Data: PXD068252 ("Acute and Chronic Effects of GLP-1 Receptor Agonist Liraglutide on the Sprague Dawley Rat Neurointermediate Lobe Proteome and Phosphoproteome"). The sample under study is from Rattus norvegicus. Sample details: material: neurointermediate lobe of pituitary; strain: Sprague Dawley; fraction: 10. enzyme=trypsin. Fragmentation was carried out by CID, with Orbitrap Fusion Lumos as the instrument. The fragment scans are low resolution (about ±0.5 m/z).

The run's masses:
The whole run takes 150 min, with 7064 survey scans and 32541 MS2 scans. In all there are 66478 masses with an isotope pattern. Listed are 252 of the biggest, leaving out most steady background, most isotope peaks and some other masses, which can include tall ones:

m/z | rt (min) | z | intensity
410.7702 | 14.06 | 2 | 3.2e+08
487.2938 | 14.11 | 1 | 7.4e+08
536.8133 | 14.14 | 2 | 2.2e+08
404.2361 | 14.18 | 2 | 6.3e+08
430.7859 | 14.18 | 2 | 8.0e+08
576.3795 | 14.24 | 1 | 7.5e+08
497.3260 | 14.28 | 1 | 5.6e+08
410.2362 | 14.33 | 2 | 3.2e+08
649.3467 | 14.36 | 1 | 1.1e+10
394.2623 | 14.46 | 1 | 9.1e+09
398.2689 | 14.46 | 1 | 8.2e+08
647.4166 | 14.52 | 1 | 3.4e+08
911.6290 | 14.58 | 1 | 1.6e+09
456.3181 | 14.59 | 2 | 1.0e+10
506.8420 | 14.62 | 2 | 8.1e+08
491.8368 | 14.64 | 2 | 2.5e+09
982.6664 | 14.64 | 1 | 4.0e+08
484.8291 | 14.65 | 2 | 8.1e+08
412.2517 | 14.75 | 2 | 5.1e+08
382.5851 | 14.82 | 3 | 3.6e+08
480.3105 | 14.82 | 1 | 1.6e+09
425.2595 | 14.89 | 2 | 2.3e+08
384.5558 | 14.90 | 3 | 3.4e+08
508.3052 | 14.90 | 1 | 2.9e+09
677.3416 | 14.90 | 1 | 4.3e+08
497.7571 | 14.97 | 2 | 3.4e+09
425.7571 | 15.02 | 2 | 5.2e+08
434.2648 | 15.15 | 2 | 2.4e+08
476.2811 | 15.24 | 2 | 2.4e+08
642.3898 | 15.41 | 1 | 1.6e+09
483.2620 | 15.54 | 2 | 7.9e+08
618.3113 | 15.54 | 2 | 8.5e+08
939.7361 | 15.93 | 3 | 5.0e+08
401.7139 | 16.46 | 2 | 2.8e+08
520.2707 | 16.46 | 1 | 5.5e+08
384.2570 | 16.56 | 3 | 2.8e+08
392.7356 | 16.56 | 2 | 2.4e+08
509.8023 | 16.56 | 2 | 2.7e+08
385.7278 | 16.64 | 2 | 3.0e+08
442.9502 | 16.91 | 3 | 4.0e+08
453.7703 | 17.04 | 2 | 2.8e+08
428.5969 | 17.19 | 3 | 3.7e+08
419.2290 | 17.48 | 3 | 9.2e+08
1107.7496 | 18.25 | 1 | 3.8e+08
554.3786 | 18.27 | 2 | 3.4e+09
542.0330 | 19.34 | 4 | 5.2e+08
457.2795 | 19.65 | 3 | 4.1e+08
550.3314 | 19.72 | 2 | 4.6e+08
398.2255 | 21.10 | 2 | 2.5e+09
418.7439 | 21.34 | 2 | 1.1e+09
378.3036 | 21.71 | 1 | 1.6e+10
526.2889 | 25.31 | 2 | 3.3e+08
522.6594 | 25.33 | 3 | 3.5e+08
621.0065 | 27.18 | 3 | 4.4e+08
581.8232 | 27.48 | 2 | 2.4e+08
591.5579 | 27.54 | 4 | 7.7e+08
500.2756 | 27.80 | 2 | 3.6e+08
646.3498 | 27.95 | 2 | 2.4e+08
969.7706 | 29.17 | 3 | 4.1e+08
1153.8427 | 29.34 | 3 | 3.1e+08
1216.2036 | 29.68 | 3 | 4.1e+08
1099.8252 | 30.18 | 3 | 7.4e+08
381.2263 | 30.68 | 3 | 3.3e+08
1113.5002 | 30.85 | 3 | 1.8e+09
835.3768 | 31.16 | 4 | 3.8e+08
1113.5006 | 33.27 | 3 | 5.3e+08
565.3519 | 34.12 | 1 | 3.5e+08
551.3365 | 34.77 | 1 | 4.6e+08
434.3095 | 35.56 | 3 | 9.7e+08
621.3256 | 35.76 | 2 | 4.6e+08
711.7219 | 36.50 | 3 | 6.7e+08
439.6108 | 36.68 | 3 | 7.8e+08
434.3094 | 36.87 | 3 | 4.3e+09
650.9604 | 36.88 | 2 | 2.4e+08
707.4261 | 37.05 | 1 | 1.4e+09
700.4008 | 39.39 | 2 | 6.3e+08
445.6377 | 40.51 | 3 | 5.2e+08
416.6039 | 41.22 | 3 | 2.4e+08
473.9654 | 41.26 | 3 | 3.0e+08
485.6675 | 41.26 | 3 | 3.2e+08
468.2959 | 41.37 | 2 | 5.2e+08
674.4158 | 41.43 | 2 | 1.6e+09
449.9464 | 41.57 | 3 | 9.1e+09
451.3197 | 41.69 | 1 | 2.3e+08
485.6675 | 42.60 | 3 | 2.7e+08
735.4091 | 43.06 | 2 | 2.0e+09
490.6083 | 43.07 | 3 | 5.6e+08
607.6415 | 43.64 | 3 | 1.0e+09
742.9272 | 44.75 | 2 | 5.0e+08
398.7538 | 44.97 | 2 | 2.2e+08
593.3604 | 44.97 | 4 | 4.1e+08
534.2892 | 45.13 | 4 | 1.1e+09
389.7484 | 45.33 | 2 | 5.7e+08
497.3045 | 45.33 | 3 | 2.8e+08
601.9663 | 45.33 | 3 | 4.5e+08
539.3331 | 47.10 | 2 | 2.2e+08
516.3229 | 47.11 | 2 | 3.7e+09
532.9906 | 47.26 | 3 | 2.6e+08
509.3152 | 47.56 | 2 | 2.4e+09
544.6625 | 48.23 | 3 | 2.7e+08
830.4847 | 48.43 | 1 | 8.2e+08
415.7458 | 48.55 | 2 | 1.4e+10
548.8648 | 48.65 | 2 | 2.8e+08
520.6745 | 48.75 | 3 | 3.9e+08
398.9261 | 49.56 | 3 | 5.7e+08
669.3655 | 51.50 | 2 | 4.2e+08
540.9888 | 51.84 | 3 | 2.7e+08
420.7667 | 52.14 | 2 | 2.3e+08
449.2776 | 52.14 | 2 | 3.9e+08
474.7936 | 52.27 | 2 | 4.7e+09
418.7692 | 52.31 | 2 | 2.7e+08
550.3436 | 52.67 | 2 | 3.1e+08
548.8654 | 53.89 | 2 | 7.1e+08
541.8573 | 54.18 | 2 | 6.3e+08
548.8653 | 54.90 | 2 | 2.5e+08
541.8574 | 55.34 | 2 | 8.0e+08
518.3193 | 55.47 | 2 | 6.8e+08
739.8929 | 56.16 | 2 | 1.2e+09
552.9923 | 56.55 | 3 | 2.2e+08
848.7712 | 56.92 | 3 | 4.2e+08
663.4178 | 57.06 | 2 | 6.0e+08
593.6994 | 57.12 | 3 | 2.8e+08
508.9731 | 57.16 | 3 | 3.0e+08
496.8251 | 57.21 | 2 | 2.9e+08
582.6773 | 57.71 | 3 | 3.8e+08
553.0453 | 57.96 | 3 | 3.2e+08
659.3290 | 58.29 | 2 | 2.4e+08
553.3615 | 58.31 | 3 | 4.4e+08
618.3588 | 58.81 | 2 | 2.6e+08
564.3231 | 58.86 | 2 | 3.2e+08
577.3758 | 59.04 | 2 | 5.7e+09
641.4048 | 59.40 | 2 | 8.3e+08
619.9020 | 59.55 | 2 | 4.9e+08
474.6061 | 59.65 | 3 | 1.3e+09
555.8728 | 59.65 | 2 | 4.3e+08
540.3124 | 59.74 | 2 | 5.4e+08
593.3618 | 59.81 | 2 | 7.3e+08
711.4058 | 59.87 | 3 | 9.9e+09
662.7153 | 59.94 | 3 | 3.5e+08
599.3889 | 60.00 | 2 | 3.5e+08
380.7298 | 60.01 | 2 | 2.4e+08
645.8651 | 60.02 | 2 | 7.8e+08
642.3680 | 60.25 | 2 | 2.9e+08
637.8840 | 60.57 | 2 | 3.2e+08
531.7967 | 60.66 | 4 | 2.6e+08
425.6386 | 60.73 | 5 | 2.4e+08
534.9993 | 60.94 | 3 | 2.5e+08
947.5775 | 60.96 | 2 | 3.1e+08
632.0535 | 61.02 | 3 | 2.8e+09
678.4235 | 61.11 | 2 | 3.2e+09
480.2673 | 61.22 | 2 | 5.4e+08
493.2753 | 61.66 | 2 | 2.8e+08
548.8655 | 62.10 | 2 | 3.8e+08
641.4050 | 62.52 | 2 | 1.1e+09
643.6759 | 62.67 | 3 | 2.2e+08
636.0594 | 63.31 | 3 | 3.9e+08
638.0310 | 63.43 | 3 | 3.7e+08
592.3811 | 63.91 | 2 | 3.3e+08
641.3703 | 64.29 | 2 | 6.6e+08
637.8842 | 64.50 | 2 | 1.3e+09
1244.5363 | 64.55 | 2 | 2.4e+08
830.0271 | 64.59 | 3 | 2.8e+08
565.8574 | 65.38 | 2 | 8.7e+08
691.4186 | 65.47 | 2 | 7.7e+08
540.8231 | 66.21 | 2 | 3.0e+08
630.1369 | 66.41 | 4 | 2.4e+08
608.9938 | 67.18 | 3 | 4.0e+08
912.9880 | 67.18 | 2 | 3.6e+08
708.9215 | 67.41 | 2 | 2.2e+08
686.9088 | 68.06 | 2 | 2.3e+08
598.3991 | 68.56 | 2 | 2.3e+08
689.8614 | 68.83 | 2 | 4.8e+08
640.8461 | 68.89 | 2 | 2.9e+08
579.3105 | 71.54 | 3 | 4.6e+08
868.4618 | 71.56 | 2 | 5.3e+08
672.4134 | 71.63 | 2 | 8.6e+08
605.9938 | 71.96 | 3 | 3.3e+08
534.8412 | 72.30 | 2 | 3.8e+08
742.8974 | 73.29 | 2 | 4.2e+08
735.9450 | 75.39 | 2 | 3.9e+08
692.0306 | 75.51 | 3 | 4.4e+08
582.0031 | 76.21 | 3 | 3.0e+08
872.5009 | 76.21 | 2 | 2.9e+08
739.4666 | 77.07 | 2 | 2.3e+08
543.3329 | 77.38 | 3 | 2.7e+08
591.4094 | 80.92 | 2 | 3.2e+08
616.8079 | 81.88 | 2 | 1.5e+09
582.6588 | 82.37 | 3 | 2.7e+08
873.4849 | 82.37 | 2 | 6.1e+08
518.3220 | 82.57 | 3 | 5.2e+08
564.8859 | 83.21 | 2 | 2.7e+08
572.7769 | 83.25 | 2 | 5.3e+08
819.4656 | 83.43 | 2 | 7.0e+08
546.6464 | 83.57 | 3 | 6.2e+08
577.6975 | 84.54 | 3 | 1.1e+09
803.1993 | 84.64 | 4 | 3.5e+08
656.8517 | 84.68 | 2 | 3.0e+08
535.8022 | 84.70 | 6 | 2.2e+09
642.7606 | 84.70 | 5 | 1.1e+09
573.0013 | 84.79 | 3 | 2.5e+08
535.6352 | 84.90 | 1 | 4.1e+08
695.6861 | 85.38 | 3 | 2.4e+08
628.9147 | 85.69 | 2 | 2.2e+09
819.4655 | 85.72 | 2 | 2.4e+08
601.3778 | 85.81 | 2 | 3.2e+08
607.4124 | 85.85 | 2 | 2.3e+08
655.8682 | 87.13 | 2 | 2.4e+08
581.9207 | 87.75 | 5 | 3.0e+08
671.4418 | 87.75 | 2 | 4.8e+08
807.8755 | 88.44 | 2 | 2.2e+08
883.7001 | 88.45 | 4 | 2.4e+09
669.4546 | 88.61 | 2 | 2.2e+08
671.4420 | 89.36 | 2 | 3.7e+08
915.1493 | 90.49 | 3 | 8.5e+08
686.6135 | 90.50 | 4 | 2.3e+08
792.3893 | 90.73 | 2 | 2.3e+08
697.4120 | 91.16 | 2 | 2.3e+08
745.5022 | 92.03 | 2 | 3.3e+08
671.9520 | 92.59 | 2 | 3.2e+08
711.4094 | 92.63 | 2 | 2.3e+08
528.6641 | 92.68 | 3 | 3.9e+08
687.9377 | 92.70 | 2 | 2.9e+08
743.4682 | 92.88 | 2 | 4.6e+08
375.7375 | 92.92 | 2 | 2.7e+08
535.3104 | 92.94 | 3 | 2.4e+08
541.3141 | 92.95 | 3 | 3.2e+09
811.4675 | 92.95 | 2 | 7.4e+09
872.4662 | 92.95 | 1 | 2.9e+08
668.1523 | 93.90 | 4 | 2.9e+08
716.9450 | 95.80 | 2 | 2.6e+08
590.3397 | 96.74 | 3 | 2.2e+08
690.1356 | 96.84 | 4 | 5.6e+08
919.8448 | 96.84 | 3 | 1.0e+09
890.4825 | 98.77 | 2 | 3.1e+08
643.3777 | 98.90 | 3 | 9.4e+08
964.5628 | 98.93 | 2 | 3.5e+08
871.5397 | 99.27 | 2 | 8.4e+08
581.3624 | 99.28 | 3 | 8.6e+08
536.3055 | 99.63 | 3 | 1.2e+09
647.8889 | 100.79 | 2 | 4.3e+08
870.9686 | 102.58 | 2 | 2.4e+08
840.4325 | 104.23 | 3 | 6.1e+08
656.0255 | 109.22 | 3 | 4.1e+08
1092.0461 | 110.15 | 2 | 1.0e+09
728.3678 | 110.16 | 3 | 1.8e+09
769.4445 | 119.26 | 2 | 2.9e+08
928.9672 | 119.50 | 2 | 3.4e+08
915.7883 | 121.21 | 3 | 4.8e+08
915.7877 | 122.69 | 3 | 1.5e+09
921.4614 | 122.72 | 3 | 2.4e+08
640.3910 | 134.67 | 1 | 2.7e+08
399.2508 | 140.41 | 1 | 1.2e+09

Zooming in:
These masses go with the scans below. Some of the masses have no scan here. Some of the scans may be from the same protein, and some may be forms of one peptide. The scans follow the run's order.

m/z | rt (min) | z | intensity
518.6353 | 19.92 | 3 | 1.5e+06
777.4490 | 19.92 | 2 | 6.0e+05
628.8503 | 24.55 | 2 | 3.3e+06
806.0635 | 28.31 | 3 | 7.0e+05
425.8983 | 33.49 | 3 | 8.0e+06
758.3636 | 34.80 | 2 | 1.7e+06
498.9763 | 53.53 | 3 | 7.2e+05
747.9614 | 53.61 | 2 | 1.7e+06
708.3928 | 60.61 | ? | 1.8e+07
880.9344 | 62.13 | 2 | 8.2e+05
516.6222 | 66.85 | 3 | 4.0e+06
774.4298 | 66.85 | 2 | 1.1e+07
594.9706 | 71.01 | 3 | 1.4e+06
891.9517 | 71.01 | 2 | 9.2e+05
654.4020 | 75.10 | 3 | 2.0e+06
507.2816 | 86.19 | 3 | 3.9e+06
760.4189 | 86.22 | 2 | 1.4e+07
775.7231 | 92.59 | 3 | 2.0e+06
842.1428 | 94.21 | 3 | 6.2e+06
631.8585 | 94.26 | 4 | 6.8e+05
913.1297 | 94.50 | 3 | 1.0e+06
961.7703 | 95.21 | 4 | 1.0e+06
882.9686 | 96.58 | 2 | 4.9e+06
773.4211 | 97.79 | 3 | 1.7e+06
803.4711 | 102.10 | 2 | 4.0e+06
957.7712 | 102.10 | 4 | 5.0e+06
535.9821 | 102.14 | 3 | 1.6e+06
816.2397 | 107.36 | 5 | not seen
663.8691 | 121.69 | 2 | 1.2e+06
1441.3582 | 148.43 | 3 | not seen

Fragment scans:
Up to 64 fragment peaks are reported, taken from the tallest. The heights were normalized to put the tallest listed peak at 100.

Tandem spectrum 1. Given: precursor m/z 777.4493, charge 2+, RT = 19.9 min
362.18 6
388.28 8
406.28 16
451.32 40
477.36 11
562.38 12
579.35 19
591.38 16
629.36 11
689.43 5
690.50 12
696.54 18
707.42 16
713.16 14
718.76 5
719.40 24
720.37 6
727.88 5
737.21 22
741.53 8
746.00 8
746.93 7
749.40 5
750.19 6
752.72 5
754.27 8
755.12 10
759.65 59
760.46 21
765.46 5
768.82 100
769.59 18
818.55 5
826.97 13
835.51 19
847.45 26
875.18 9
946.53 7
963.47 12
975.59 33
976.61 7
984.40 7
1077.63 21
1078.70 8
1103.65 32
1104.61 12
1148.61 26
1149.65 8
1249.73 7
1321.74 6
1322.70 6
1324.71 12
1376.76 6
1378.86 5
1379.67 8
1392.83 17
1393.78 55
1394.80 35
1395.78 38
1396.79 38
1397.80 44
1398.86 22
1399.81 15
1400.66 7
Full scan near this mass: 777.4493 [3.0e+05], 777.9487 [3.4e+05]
Candidates, best first:
#1 [+304.2071]-TANQQQQK[+304.2071]: 99%
Source protein: Sodium sulfate cotransporter-2 (Slc13a4, Q5EC47)
Interpreted peaks: 768.82 parent-H2O^2+, 451.32 y1, 975.59 b6, 1103.65 b7, 847.45 b5, 1148.61 y7, 719.40 b4, 1077.63 y6, 579.35 y2, 835.51 y4, 591.38 b3, 707.42 y3, 406.28 b1, 690.50 y3-NH3, 562.38 y2-NH3, 1104.61 b7 iso1, 963.47 y5, 477.36 b2, 1149.65 y7 iso1, 1078.70 y6 iso1, 946.53 y5-NH3, 976.61 b6 iso1, 720.37 b4 iso1, 689.43 y3-H2O, 818.55 y4-NH3

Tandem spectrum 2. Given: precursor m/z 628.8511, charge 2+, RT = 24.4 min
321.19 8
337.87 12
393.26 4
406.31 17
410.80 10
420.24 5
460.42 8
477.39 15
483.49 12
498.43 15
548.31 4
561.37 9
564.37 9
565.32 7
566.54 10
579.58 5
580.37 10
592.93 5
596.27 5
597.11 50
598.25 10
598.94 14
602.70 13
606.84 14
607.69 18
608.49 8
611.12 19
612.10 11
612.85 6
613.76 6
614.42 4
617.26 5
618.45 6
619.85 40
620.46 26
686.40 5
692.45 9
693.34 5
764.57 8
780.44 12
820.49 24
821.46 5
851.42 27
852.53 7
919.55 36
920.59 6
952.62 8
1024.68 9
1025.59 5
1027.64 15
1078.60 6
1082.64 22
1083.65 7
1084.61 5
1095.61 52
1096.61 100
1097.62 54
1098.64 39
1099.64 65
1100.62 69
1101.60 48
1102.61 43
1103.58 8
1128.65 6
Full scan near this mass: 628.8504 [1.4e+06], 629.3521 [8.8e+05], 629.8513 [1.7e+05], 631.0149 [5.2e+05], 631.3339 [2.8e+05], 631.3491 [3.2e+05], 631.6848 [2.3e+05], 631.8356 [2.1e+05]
Candidates, best first:
#1 [+304.2071]-TASQQVYR: 99%
Source protein: Tight junction protein 1 (Tjp1, A0ABK0M3R2)
Interpreted peaks: 619.85 parent-H2O^2+, 919.55 b6, 851.42 y7, 820.49 b5, 1082.64 b7, 406.31 b1, 477.39 b2, 780.44 y6, 692.45 b4, 564.37 b3, 321.19 y2-NH3, 1083.65 b7 iso1, 852.53 y7 iso1, 920.59 b6 iso1, 420.24 y3-NH3, 821.46 b5 iso1, 548.31 y4-NH3

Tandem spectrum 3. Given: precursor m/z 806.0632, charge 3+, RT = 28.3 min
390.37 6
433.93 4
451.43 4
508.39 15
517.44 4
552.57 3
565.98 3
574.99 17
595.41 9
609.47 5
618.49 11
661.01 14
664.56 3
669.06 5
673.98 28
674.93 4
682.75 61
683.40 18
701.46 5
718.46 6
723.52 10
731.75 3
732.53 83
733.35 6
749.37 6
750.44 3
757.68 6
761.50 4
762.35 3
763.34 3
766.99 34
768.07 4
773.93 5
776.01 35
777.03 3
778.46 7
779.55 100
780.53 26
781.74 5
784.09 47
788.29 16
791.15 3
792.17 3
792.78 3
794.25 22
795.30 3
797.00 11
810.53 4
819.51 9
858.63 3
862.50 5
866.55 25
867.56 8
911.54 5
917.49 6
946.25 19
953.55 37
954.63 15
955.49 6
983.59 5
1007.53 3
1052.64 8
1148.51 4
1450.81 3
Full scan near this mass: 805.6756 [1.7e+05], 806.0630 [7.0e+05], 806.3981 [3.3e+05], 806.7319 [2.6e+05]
Candidates, best first:
#1 [+304.2071]-GHSDSSASDSEVSSPSSGK[+304.2071]: 99%
Source protein: Protein phosphatase 4, regulatory subunit 2 (Ppp4r2, D4A8H5)
Interpreted peaks: 779.55 y5, 732.53 b12^2+, 682.75 b11^2+, 953.55 y7, 776.01 b13^2+, 766.99 b13-H2O^2+, 673.98 b11-H2O^2+, 780.53 y5 iso1, 866.55 y6, 946.25 b17-H2O^2+, 574.99 b9^2+, 788.29 b5, 954.63 y7 iso1, 508.39 y2, 618.49 b10^2+, 723.52 b12-H2O^2+, 595.41 y3, 819.51 b14^2+, 1052.64 y8, 867.56 y6 iso1, 390.37 y5^2+, 701.46 b4, 911.54 b16^2+, 983.59 b18^2+, 761.50 y5-H2O, 517.44 b8^2+, 433.93 y6^2+, 1148.51 b9, 451.43 y1, 858.63 y15^2+, 762.35 y5-H2O iso1

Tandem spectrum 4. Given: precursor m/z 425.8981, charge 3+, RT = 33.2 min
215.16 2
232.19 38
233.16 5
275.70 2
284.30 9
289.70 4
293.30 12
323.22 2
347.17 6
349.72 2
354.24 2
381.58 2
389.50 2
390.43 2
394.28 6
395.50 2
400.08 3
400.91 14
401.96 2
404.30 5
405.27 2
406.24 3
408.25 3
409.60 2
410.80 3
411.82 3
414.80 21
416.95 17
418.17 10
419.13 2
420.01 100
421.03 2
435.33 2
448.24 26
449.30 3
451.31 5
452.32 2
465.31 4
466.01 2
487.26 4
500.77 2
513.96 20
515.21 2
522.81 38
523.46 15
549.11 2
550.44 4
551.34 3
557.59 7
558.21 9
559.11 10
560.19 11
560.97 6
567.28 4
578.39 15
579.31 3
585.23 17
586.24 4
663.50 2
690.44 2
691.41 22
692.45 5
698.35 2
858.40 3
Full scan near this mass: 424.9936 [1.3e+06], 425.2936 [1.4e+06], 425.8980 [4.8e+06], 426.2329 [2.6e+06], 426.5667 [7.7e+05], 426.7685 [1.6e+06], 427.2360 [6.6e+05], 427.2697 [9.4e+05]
Candidates, best first:
#1 [+304.2071]-IC[+57.0215]IHTN[+0.9840]GR: 99%
Source protein: Cathepsin B (Ctsb, P00787)
Interpreted peaks: 420.01 parent-H2O^3+, 232.19 y2, 522.81 b6^2+, 448.24 y4, 691.41 b3, 414.80 b4^2+, 513.96 b6-H2O^2+, 585.23 y5, 578.39 b2, 293.30 y5^2+, 284.30 y5-H2O^2+, 347.17 y3, 692.45 b3 iso1, 465.31 b5^2+, 586.24 y5 iso1, 567.28 y5-H2O, 579.31 b2 iso1, 858.40 y7, 449.30 y4 iso1, 663.50 a3, 698.35 y6

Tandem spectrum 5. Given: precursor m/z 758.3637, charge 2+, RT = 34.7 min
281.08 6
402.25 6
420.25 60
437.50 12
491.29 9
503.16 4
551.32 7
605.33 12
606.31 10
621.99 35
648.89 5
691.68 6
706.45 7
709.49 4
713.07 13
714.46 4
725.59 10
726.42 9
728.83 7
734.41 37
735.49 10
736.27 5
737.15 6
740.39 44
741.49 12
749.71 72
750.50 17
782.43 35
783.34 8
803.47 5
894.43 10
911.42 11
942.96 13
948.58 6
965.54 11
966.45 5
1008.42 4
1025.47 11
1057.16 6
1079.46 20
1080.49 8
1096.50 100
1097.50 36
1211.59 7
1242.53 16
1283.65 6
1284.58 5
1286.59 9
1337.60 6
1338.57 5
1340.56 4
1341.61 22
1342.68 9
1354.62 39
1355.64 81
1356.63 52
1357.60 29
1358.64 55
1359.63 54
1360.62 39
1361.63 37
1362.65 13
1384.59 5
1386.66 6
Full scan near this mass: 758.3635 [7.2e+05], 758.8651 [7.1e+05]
Candidates, best first:
#1 [+304.2071]-DANEC[+57.0215]ANYVR: 99%
Source protein: Sema domain, immunoglobulin domain (Ig), short basic domain, secreted, (Semaphorin) 3E (Predicted) (Sema3e, A6K5F8)
Interpreted peaks: 1096.50 y9, 749.71 parent-H2O^2+, 420.25 b1, 734.41 b4, 1097.50 y9 iso1, 782.43 y6, 1341.61 b9, 1079.46 b7, 1242.53 b8, 605.33 b3, 965.54 b6, 911.42 y7, 1025.47 y8, 735.49 b4 iso1, 894.43 b5, 491.29 b2, 1342.68 b9 iso1, 783.34 y6 iso1, 1080.49 b7 iso1, 551.32 y4, 706.45 a4, 966.45 b6 iso1, 1008.42 y8-NH3

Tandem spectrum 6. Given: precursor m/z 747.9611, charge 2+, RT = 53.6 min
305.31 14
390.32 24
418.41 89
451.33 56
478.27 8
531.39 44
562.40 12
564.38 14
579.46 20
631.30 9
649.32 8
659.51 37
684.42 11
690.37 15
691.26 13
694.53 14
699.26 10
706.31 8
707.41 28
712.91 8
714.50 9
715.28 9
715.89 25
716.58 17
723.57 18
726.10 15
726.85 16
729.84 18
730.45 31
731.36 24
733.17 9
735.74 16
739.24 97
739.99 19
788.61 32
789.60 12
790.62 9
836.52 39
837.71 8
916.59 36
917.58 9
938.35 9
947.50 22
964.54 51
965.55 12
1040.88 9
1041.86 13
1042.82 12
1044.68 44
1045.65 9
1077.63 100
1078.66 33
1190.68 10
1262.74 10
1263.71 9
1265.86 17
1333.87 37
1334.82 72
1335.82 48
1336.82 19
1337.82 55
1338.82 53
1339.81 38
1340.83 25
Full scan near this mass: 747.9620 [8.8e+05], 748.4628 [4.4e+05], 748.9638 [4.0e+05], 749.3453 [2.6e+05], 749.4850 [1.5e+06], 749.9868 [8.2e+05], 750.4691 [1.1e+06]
Candidates, best first:
#1 [+304.2071]-IIQEQQK[+304.2071]: 99%
Source protein: Synaptotagmin-like protein 4 (Sytl4, Q8VHQ7)
Interpreted peaks: 1077.63 y6, 739.24 parent-H2O^2+, 418.41 b1, 451.33 y1, 964.54 y5, 531.39 b2, 1044.68 b6, 836.52 y4, 659.51 b3, 916.59 b5, 1078.66 y6 iso1, 788.61 b4, 707.41 y3, 390.32 a1, 579.46 y2, 789.60 b4 iso1, 965.55 y5 iso1, 562.40 y2-NH3, 1045.65 b6 iso1, 917.58 b5 iso1, 837.71 y4 iso1

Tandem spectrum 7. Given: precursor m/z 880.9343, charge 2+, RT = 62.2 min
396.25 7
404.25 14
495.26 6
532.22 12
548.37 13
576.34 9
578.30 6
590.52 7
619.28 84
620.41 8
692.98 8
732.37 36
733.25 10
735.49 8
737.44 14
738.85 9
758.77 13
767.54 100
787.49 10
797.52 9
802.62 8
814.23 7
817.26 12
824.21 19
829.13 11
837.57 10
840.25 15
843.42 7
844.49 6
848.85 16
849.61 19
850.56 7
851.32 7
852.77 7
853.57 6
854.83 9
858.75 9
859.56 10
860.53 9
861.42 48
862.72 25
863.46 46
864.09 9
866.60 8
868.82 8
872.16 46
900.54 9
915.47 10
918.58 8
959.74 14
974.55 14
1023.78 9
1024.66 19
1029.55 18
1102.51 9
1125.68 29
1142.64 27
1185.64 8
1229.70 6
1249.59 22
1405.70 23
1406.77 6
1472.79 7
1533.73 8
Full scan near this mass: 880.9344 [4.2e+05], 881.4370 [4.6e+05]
Candidates, best first:
#1 NIGAGVM[+15.9949]QIEISQDNR: 99%
Source protein: Dmx-like 2 (Dmxl2, F1M3W5)
Interpreted peaks: 767.54 y14^2+, 619.28 y5, 861.42 y7, 872.16 parent-H2O^2+, 732.37 y6, 1142.64 b11, 1405.70 y12, 1249.59 y10, 824.21 y15^2+, 1029.55 b10, 974.55 y8, 404.25 y3, 532.22 y4, 787.49 b8, 733.25 y6 iso1, 1102.51 y9, 738.85 y13^2+, 900.54 b9, 620.41 y5 iso1, 1533.73 y14, 843.42 y7-H2O, 396.25 b5-NH3, 1472.79 b14, 495.26 b6-NH3, 1406.77 y12 iso1, 1229.70 b12

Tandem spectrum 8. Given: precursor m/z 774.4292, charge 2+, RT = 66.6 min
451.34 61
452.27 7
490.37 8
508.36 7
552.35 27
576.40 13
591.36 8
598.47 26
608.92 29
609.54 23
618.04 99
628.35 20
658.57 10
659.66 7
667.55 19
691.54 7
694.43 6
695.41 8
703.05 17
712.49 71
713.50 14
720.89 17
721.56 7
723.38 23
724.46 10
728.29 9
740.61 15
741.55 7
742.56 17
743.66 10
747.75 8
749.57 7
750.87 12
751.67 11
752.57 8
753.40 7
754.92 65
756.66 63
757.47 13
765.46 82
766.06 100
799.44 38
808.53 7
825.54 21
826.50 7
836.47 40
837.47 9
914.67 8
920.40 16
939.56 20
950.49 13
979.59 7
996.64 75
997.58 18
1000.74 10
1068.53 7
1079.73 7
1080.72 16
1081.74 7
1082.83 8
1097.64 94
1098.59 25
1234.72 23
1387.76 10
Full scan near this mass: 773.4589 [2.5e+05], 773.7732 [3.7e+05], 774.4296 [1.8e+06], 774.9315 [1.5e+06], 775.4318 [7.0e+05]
Candidates, best first:
#1 [+42.0106]-TAVHTGNINFK[+304.2071]: 99%
Source protein: Catenin alpha-1 (Ctnna1, Q5U302)
Interpreted peaks: 618.04 y8^2+, 1097.64 y7, 765.46 parent-H2O^2+, 996.64 y6, 712.49 y3, 451.34 y1, 836.47 b8, 552.35 b5, 598.47 y2, 1098.59 y7 iso1, 723.38 b7, 1234.72 y8, 825.54 y4, 939.56 y5, 667.55 y9^2+, 997.58 y6 iso1, 703.05 y10^2+, 713.50 y3 iso1, 950.49 b9, 724.46 b7 iso1, 837.47 b8 iso1, 695.41 y3-NH3 or a7, 591.36 b6-H2O, 826.50 y4 iso1, 452.27 y1 iso1, 979.59 y6-NH3, 1079.73 y7-H2O, 694.43 y3-H2O

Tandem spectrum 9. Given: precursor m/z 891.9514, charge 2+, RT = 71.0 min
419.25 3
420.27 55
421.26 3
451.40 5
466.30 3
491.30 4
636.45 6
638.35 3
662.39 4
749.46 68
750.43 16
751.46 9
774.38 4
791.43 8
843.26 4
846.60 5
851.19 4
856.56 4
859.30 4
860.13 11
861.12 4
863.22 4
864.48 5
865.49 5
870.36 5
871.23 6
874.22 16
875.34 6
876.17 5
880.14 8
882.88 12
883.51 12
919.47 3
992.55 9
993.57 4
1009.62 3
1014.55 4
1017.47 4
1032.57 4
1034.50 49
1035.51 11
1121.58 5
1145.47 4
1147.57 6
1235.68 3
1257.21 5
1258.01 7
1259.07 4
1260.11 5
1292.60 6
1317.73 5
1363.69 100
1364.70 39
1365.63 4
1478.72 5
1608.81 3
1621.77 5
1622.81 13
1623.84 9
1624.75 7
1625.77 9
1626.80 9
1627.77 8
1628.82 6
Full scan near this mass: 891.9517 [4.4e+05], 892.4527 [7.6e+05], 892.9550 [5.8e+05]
Candidates, best first:
#1 [+304.2071]-N[+0.9840]AGNEQDLGIQYR: 99%
Source protein: Catenin alpha-1 (Ctnna1, Q5U302)
Interpreted peaks: 1363.69 y12, 749.46 y6, 420.27 b1, 1034.50 b7, 1364.70 y12 iso1, 750.43 y6 iso1, 882.88 parent-H2O^2+, 1035.51 b7 iso1, 992.55 y8, 791.43 b5, 1147.57 b8, 636.45 y5, 1292.60 y11, 1317.73 b10, 864.48 y7, 1121.58 y9, 846.60 y7-H2O, 993.57 y8 iso1, 774.38 b5-NH3, 1017.47 b7-NH3, 491.30 b2, 662.39 b4, 421.26 b1 iso1, 466.30 y3, 1608.81 b12, 919.47 b6, 1235.68 y10

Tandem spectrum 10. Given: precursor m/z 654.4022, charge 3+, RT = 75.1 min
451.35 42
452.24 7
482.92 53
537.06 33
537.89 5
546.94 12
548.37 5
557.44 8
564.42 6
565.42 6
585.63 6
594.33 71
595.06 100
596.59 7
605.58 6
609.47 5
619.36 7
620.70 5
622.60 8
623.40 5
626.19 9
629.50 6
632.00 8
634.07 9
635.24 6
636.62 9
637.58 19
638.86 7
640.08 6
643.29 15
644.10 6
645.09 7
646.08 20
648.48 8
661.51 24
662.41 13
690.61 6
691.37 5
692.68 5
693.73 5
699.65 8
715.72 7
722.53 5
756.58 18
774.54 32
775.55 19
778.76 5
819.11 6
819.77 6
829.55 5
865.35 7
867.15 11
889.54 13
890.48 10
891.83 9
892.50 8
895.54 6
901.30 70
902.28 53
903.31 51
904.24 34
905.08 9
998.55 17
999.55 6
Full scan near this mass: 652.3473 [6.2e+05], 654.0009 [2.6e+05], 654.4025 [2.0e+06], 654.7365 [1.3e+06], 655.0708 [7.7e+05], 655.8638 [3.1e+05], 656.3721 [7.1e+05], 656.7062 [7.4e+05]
Candidates, best first:
#1 [+304.2071]-K[+304.2071]YGDDLPIK[+304.2071]: 99%
Source protein: Exonuclease 3'-5' domain-containing protein 2 (Exd2, B2GUW4)
Interpreted peaks: 594.33 b5^2+, 451.35 y1, 537.06 b4^2+, 774.54 y4, 661.51 y3, 775.55 y4 iso1, 889.54 y5, 662.41 y3 iso1, 648.48 parent-H2O^3+, 699.65 b7^2+, 452.24 y1 iso1, 564.42 y2

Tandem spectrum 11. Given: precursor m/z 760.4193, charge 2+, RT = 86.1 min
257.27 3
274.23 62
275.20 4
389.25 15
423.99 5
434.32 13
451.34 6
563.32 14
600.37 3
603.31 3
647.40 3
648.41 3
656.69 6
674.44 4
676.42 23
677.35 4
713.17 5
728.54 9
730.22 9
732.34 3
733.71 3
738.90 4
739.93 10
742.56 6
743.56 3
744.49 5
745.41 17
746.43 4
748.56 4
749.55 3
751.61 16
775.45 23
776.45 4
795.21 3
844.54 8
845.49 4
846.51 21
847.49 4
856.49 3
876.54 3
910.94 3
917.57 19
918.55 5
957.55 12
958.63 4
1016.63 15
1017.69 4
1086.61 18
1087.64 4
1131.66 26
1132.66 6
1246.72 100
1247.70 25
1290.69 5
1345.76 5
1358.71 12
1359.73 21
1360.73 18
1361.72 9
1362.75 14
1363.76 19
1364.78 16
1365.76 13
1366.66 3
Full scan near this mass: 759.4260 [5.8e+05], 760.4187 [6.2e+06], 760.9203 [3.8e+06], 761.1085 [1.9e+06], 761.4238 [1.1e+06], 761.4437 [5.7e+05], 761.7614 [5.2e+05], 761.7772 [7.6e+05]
Candidates, best first:
#1 [+304.2071]-EELVAAVDDVR: 99%
Source protein: Catenin alpha-1 (Ctnna1, Q5U302)
Interpreted peaks: 1246.72 b9, 274.23 y2, 1131.66 b8, 1247.70 b9 iso1, 676.42 b3, 775.45 b4, 846.51 b5, 917.57 b6, 1086.61 y10, 745.41 y7, 751.61 parent-H2O^2+, 1016.63 b7, 389.25 y3, 563.32 b2, 434.32 b1, 957.55 y9, 844.54 y8, 1132.66 b8 iso1, 918.55 b6 iso1, 1345.76 b10, 674.44 y6, 1087.64 y10 iso1, 776.45 b4 iso1, 847.49 b5 iso1, 1017.69 b7 iso1, 746.43 y7 iso1, 845.49 y8 iso1, 677.35 b3 iso1, 958.63 y9 iso1, 648.41 a3, 257.27 y2-NH3, 603.31 y5

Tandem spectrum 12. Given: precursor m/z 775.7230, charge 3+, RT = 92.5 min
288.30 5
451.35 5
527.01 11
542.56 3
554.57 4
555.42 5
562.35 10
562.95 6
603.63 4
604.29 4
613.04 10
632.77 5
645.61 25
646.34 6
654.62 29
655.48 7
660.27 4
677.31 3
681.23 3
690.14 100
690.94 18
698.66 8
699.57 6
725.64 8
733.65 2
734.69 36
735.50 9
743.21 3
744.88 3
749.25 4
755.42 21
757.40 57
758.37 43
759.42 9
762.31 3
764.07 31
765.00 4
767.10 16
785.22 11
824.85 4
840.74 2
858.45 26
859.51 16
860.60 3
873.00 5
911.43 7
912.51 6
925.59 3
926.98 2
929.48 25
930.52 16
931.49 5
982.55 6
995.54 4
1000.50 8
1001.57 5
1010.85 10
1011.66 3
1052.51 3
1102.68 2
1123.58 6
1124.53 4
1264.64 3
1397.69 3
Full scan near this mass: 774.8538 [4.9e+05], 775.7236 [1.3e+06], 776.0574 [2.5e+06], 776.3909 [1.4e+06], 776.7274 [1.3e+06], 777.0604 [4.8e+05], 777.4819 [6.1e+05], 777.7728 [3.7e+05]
Candidates, best first:
#1 [+304.2071]-LDDFEAGATTAATPGEADLR: 99%
Source protein: FAS-associated death domain protein (Fadd, Q8R2E7)
Interpreted peaks: 690.14 b11-H2O^2+, 757.40 y7, 734.69 b12^2+, 654.62 b10-H2O^2+, 858.45 y8, 929.48 y9, 930.52 y9 iso1, 859.51 y8 iso1, 785.22 b13^2+, 527.01 b7^2+, 562.35 b8^2+, 613.04 b9^2+, 698.66 b11^2+, 1000.50 y10, 911.43 y9-H2O, 982.55 y10-H2O, 1123.58 b8, 288.30 y2, 1001.57 y10 iso1, 1124.53 b8 iso1, 995.54 b6, 660.27 y6, 1052.51 b7

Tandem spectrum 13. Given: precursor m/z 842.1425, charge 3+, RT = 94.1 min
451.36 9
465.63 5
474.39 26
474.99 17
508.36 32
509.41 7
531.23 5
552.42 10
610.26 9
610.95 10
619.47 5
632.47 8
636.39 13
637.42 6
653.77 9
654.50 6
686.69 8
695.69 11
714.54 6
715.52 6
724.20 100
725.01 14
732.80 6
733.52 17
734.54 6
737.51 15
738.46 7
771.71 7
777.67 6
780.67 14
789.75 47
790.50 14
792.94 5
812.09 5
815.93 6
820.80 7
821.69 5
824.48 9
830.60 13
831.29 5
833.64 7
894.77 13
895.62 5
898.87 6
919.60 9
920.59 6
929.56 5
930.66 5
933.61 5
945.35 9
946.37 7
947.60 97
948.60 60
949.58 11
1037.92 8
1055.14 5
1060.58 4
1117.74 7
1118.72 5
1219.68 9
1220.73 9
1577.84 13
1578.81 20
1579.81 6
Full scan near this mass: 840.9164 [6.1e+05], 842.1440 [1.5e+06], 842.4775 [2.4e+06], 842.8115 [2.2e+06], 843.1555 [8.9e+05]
Candidates, best first:
#1 [+304.2071]-TLLTGEGGGESTGLPLTQGK[+304.2071]: 99%
Source protein: Myosin phosphatase Rho interacting protein (Mprip, A0A0G2JUR5)
Interpreted peaks: 724.20 b13-H2O^2+, 947.60 y6, 948.60 y6 iso1, 789.75 b14^2+, 508.36 y2, 474.39 y6^2+, 733.52 b4, 737.51 y4, 790.50 b5, 780.67 b14-H2O^2+, 636.39 y3, 894.77 b16^2+, 1577.84 b14, 945.35 b17^2+, 1219.68 b10, 653.77 b11^2+ or y10^2+, 1220.73 b10 iso1, 919.60 b6, 610.26 b10^2+ or y9^2+, 451.36 y1, 632.47 b3, 1117.74 y8, 509.41 y2 iso1, 738.46 y4 iso1, 732.80 b13^2+, 715.52 b4-H2O, 734.54 b4 iso1, 637.42 y3 iso1, 920.59 b6 iso1, 619.47 y3-NH3, 1118.72 y8 iso1, 929.56 y6-H2O

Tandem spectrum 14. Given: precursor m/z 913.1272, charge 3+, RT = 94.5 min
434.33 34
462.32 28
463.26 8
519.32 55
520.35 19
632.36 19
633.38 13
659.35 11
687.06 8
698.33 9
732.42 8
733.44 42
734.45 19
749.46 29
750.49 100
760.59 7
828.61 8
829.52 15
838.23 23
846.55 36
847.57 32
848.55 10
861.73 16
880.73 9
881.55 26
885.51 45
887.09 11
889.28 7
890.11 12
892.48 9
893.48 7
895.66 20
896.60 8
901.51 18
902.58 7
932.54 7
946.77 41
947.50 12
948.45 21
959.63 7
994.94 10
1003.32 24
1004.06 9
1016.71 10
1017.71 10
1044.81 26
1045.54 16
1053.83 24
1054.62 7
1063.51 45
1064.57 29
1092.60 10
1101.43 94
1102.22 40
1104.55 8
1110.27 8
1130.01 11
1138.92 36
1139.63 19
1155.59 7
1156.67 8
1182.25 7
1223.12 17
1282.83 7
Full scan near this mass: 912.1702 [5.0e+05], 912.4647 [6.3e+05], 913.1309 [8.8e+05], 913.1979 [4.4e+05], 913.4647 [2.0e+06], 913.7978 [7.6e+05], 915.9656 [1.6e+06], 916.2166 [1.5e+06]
Candidates, best first:
#1 [+304.2071]-EPQSTTDPTEEDSGILTLGSVTR: 99%
Source protein: Myosin phosphatase Rho interacting protein (Mprip, A0A0G2JUR5)
Interpreted peaks: 519.32 y5, 1063.51 b7, 733.44 y7, 946.77 b15^2+, 846.55 y8, 1138.92 b19^2+, 434.33 b1, 1064.57 b7 iso1, 462.32 y4, 1053.83 b17^2+, 1003.32 b16^2+, 838.23 y16^2+, 948.45 b6, 895.66 y17^2+, 520.35 y5 iso1, 632.36 y6, 734.45 y7 iso1, 861.73 b13^2+, 1045.54 b7-H2O, 829.52 b5-H2O or y8-NH3, 890.11 b14^2+, 659.35 b3, 1016.71 y10, 1110.27 b18^2+, 463.26 y4 iso1, 760.59 b11^2+, 959.63 y9, 1182.25 b20^2+

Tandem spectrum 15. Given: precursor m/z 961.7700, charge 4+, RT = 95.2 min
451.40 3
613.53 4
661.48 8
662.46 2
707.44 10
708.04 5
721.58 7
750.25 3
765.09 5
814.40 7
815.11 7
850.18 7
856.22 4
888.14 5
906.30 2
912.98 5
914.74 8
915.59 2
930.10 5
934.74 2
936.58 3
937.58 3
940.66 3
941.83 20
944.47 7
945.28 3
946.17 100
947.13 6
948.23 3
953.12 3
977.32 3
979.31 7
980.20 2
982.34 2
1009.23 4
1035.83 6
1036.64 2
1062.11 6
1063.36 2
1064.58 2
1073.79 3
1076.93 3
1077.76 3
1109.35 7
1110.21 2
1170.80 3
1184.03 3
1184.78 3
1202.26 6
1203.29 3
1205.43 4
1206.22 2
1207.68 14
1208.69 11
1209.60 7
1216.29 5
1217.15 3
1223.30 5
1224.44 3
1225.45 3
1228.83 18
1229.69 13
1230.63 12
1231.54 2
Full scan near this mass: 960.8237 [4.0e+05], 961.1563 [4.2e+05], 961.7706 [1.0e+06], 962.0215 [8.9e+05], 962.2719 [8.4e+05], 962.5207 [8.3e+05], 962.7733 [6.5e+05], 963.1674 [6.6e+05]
Candidates, best first:
#1 [+304.2071]-K[+304.2071]LNFNSEGEAEELM[+15.9949]VDNWRPAQPLK[+304.2071]: 99%
Source protein: Carbonic anhydrase 2 (Ca2, P27139)
Interpreted peaks: 707.44 y9^2+, 661.48 y3, 1202.26 y18^2+, 888.14 y12^2+, 1216.29 b16^2+, 1009.23 y14^2+, 451.40 y1, 662.46 y3 iso1

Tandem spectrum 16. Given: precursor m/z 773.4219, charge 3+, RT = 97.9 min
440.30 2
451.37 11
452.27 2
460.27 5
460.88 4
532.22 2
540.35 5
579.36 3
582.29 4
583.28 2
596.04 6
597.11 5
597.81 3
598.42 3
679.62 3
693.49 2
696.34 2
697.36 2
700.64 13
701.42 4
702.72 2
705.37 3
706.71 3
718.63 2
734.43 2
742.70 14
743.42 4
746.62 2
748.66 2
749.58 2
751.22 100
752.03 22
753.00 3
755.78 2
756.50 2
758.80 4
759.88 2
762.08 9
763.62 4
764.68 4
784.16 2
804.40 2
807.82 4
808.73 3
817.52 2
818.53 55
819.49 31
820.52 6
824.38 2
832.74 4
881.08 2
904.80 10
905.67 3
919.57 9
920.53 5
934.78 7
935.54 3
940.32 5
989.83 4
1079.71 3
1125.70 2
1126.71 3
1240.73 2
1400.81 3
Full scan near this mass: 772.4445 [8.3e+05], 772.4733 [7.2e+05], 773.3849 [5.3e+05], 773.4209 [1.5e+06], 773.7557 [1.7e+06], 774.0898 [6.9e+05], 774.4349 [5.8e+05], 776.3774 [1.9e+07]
Candidates, best first:
#1 [+304.2071]-DWVIPPINC[+57.0215]PENQK[+304.2071]: 99%
Source protein: Cadherin-1 (Cdh1, Q9R0T4)
Interpreted peaks: 751.22 y10^2+, 818.53 b4, 819.49 b4 iso1, 700.64 b9^2+, 451.37 y1, 919.57 y5, 920.53 y5 iso1, 705.37 b3, 1079.71 y6, 579.36 y2, 1125.70 b7, 452.27 y1 iso1, 693.49 y3

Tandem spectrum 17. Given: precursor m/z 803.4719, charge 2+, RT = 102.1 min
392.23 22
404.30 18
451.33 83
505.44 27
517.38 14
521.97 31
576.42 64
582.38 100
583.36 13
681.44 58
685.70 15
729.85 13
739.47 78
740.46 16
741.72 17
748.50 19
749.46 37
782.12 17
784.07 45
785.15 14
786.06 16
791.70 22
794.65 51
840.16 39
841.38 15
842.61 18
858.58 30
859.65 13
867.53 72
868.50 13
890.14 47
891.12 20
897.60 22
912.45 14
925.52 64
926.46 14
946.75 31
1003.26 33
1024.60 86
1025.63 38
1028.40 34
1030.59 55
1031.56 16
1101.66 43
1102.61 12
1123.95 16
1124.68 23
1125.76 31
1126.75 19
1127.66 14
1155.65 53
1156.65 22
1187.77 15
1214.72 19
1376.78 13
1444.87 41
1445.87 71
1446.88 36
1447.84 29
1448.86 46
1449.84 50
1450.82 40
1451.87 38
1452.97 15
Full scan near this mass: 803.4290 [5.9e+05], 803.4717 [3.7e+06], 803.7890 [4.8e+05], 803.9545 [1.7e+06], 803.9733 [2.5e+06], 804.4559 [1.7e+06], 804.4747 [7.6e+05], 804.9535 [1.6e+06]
Candidates, best first:
#1 [+304.2071]-SLAYWVMK[+304.2071]: 99%
Source protein: Dmx-like 2 (Dmxl2, F1M3W5)
Interpreted peaks: 582.38 y2, 1024.60 b6, 451.33 y1, 739.47 b4, 867.53 y4, 576.42 b3, 925.52 b5, 681.44 y3, 1030.59 y5, 1155.65 b7, 794.65 parent-H2O^2+, 1101.66 y6, 1025.63 b6 iso1, 505.44 b2, 1156.65 b7 iso1, 392.23 b1, 1214.72 y7, 1031.56 y5 iso1, 740.46 b4 iso1, 926.46 b5 iso1, 583.36 y2 iso1, 868.50 y4 iso1, 1102.61 y6 iso1

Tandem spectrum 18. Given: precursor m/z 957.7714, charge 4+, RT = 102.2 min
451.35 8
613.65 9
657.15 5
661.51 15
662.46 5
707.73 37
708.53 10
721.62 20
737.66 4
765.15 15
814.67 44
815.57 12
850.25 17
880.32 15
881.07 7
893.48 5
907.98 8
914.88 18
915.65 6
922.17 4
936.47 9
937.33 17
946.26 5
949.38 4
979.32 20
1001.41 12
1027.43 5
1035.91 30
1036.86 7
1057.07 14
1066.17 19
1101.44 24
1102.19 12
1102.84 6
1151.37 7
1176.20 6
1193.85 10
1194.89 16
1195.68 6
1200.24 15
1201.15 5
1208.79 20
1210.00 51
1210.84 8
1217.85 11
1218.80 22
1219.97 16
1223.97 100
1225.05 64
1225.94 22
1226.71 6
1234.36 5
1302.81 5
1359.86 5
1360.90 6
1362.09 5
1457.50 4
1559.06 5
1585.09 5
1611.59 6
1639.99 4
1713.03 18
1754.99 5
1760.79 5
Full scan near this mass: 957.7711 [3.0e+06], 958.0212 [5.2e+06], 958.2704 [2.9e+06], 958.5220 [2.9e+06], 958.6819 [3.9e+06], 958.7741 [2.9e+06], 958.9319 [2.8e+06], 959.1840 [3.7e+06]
Relative to scan 15, the neutral mass is about 15.99 Da lighter. Shared peaks include scan 15's y1, y3 and y9^2+. Shifted by that mass, divided by the ion's charge: that scan's y12^2+ to 880.32, y14^2+ to 1001.41.
Candidates, best first:
#1 [+304.2071]-K[+304.2071]LNFNSEGEAEELMVDNWRPAQPLK[+304.2071]: 99%
Source protein: Carbonic anhydrase 2 (Ca2, P27139)
Interpreted peaks: 814.67 b9^2+ or y11^2+, 707.73 y9^2+, 1035.91 b13^2+, 1101.44 y16^2+ or b14^2+, 979.32 b12^2+, 721.62 b7^2+, 914.88 b11^2+, 850.25 b10^2+, 661.51 y3, 765.15 y10^2+, 880.32 y12^2+, 1001.41 y14^2+, 613.65 b5^2+, 936.47 y13^2+, 451.35 y1, 662.46 y3 iso1, 657.15 b6^2+, 737.66 b1

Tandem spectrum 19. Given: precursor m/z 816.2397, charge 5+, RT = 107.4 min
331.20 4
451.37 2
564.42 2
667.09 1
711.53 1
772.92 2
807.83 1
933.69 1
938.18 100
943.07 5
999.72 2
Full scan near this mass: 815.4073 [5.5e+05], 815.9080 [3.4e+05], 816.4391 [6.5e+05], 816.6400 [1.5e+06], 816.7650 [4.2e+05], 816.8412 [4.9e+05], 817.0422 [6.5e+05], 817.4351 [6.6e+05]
Candidates, best first: unknown

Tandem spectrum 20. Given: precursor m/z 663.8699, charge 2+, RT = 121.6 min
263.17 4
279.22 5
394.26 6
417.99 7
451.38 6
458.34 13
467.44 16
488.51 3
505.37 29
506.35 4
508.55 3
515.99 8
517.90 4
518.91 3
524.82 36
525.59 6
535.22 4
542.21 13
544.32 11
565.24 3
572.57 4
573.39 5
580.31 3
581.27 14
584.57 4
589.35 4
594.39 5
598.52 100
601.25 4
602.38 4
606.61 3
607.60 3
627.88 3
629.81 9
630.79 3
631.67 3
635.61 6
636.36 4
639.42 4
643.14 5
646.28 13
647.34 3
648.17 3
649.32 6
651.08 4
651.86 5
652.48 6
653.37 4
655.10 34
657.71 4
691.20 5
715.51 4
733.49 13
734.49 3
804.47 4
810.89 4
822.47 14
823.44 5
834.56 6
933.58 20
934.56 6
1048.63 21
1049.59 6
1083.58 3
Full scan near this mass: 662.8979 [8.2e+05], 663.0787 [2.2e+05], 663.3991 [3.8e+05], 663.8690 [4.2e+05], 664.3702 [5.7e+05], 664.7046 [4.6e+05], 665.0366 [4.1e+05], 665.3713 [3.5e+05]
Candidates, best first:
#1 [+304.2071]-SIPMTVDFI: 99%
Source protein: Hypoxanthine-guanine phosphoribosyltransferase (Hprt1, P27605)
Interpreted peaks: 655.10 parent-H2O^2+, 505.37 b2, 1048.63 b7, 933.58 b6, 822.47 y7, 733.49 b4, 834.56 b5, 1049.59 b7 iso1, 394.26 y3, 934.56 b6 iso1, 823.44 y7 iso1, 594.39 y5, 279.22 y2, 715.51 b4-H2O, 804.47 y7-H2O, 602.38 b3, 506.35 b2 iso1, 734.49 b4 iso1

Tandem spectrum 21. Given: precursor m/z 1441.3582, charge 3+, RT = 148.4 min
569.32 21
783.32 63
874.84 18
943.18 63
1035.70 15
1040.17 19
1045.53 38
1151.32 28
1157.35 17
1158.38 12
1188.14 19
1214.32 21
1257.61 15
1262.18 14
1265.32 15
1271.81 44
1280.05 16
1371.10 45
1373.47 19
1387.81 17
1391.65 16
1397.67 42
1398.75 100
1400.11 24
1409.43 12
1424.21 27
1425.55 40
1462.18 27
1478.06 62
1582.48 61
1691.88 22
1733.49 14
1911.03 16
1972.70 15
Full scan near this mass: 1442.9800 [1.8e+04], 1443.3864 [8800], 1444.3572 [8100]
Candidates, best first: no reliable match

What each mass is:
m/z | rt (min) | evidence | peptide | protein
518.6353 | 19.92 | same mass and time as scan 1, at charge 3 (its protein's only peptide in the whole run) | [+304.2071]-TANQQQQK[+304.2071] | Slc13a4 (rests on one peptide)
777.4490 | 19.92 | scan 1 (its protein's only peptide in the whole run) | [+304.2071]-TANQQQQK[+304.2071] | Slc13a4 (rests on one peptide)
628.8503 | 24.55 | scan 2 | [+304.2071]-TASQQVYR | Tjp1
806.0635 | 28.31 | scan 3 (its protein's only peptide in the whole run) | [+304.2071]-GHSDSSASDSEVSSPSSGK[+304.2071] | Ppp4r2 (rests on one peptide)
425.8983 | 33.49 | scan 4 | [+304.2071]-IC[+57.0215]IHTN[+0.9840]GR | Ctsb
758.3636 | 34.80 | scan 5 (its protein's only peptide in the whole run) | [+304.2071]-DANEC[+57.0215]ANYVR | Sema3e (rests on one peptide)
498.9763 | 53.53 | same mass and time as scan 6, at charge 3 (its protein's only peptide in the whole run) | [+304.2071]-IIQEQQK[+304.2071] | Sytl4 (rests on one peptide)
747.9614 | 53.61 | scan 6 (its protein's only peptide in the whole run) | [+304.2071]-IIQEQQK[+304.2071] | Sytl4 (rests on one peptide)
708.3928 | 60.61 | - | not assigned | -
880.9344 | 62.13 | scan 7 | NIGAGVM[+15.9949]QIEISQDNR | Dmxl2
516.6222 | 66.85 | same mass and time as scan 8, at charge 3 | [+42.0106]-TAVHTGNINFK[+304.2071] | Ctnna1
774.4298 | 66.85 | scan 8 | [+42.0106]-TAVHTGNINFK[+304.2071] | Ctnna1
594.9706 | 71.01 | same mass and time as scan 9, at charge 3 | [+304.2071]-N[+0.9840]AGNEQDLGIQYR | Ctnna1
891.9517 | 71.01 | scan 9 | [+304.2071]-N[+0.9840]AGNEQDLGIQYR | Ctnna1
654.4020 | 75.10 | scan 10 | [+304.2071]-K[+304.2071]YGDDLPIK[+304.2071] | Exd2
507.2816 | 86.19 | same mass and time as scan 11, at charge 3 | [+304.2071]-EELVAAVDDVR | Ctnna1
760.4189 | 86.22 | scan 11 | [+304.2071]-EELVAAVDDVR | Ctnna1
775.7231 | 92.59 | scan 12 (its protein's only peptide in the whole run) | [+304.2071]-LDDFEAGATTAATPGEADLR | Fadd (rests on one peptide)
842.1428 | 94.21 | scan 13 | [+304.2071]-TLLTGEGGGESTGLPLTQGK[+304.2071] | Mprip
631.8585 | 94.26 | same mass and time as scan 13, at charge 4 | [+304.2071]-TLLTGEGGGESTGLPLTQGK[+304.2071] | Mprip
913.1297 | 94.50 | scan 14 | [+304.2071]-EPQSTTDPTEEDSGILTLGSVTR | Mprip
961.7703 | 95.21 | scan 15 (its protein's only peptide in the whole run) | [+304.2071]-K[+304.2071]LNFNSEGEAEELM[+15.9949]VDNWRPAQPLK[+304.2071] | Ca2 (rests on one peptide)
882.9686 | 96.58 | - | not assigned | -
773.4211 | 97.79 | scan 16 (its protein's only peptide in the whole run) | [+304.2071]-DWVIPPINC[+57.0215]PENQK[+304.2071] | Cdh1 (rests on one peptide)
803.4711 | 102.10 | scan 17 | [+304.2071]-SLAYWVMK[+304.2071] | Dmxl2
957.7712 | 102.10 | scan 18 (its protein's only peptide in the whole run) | [+304.2071]-K[+304.2071]LNFNSEGEAEELMVDNWRPAQPLK[+304.2071] | Ca2 (rests on one peptide)
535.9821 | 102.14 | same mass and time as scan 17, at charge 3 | [+304.2071]-SLAYWVMK[+304.2071] | Dmxl2
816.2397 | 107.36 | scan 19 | not assigned | -
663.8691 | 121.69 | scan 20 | [+304.2071]-SIPMTVDFI | Hprt1
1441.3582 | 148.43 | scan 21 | not assigned | -

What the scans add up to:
- Scans 7 and 17: 2 peptides of Dmx-like 2 (Dmxl2, F1M3W5). These scans cover residues 1800-1807 and 3012-3027 of its 3056 residues.
- Scans 8, 9 and 11: 3 peptides of Catenin alpha-1 (Ctnna1, Q5U302). These scans cover residues 16-26, 102-112 and 180-192 of its 922 residues.
- Scans 13 and 14: 2 peptides of Myosin phosphatase Rho interacting protein (Mprip, A0A0G2JUR5). These scans cover residues 1233-1255 and 2268-2287 of its 2428 residues.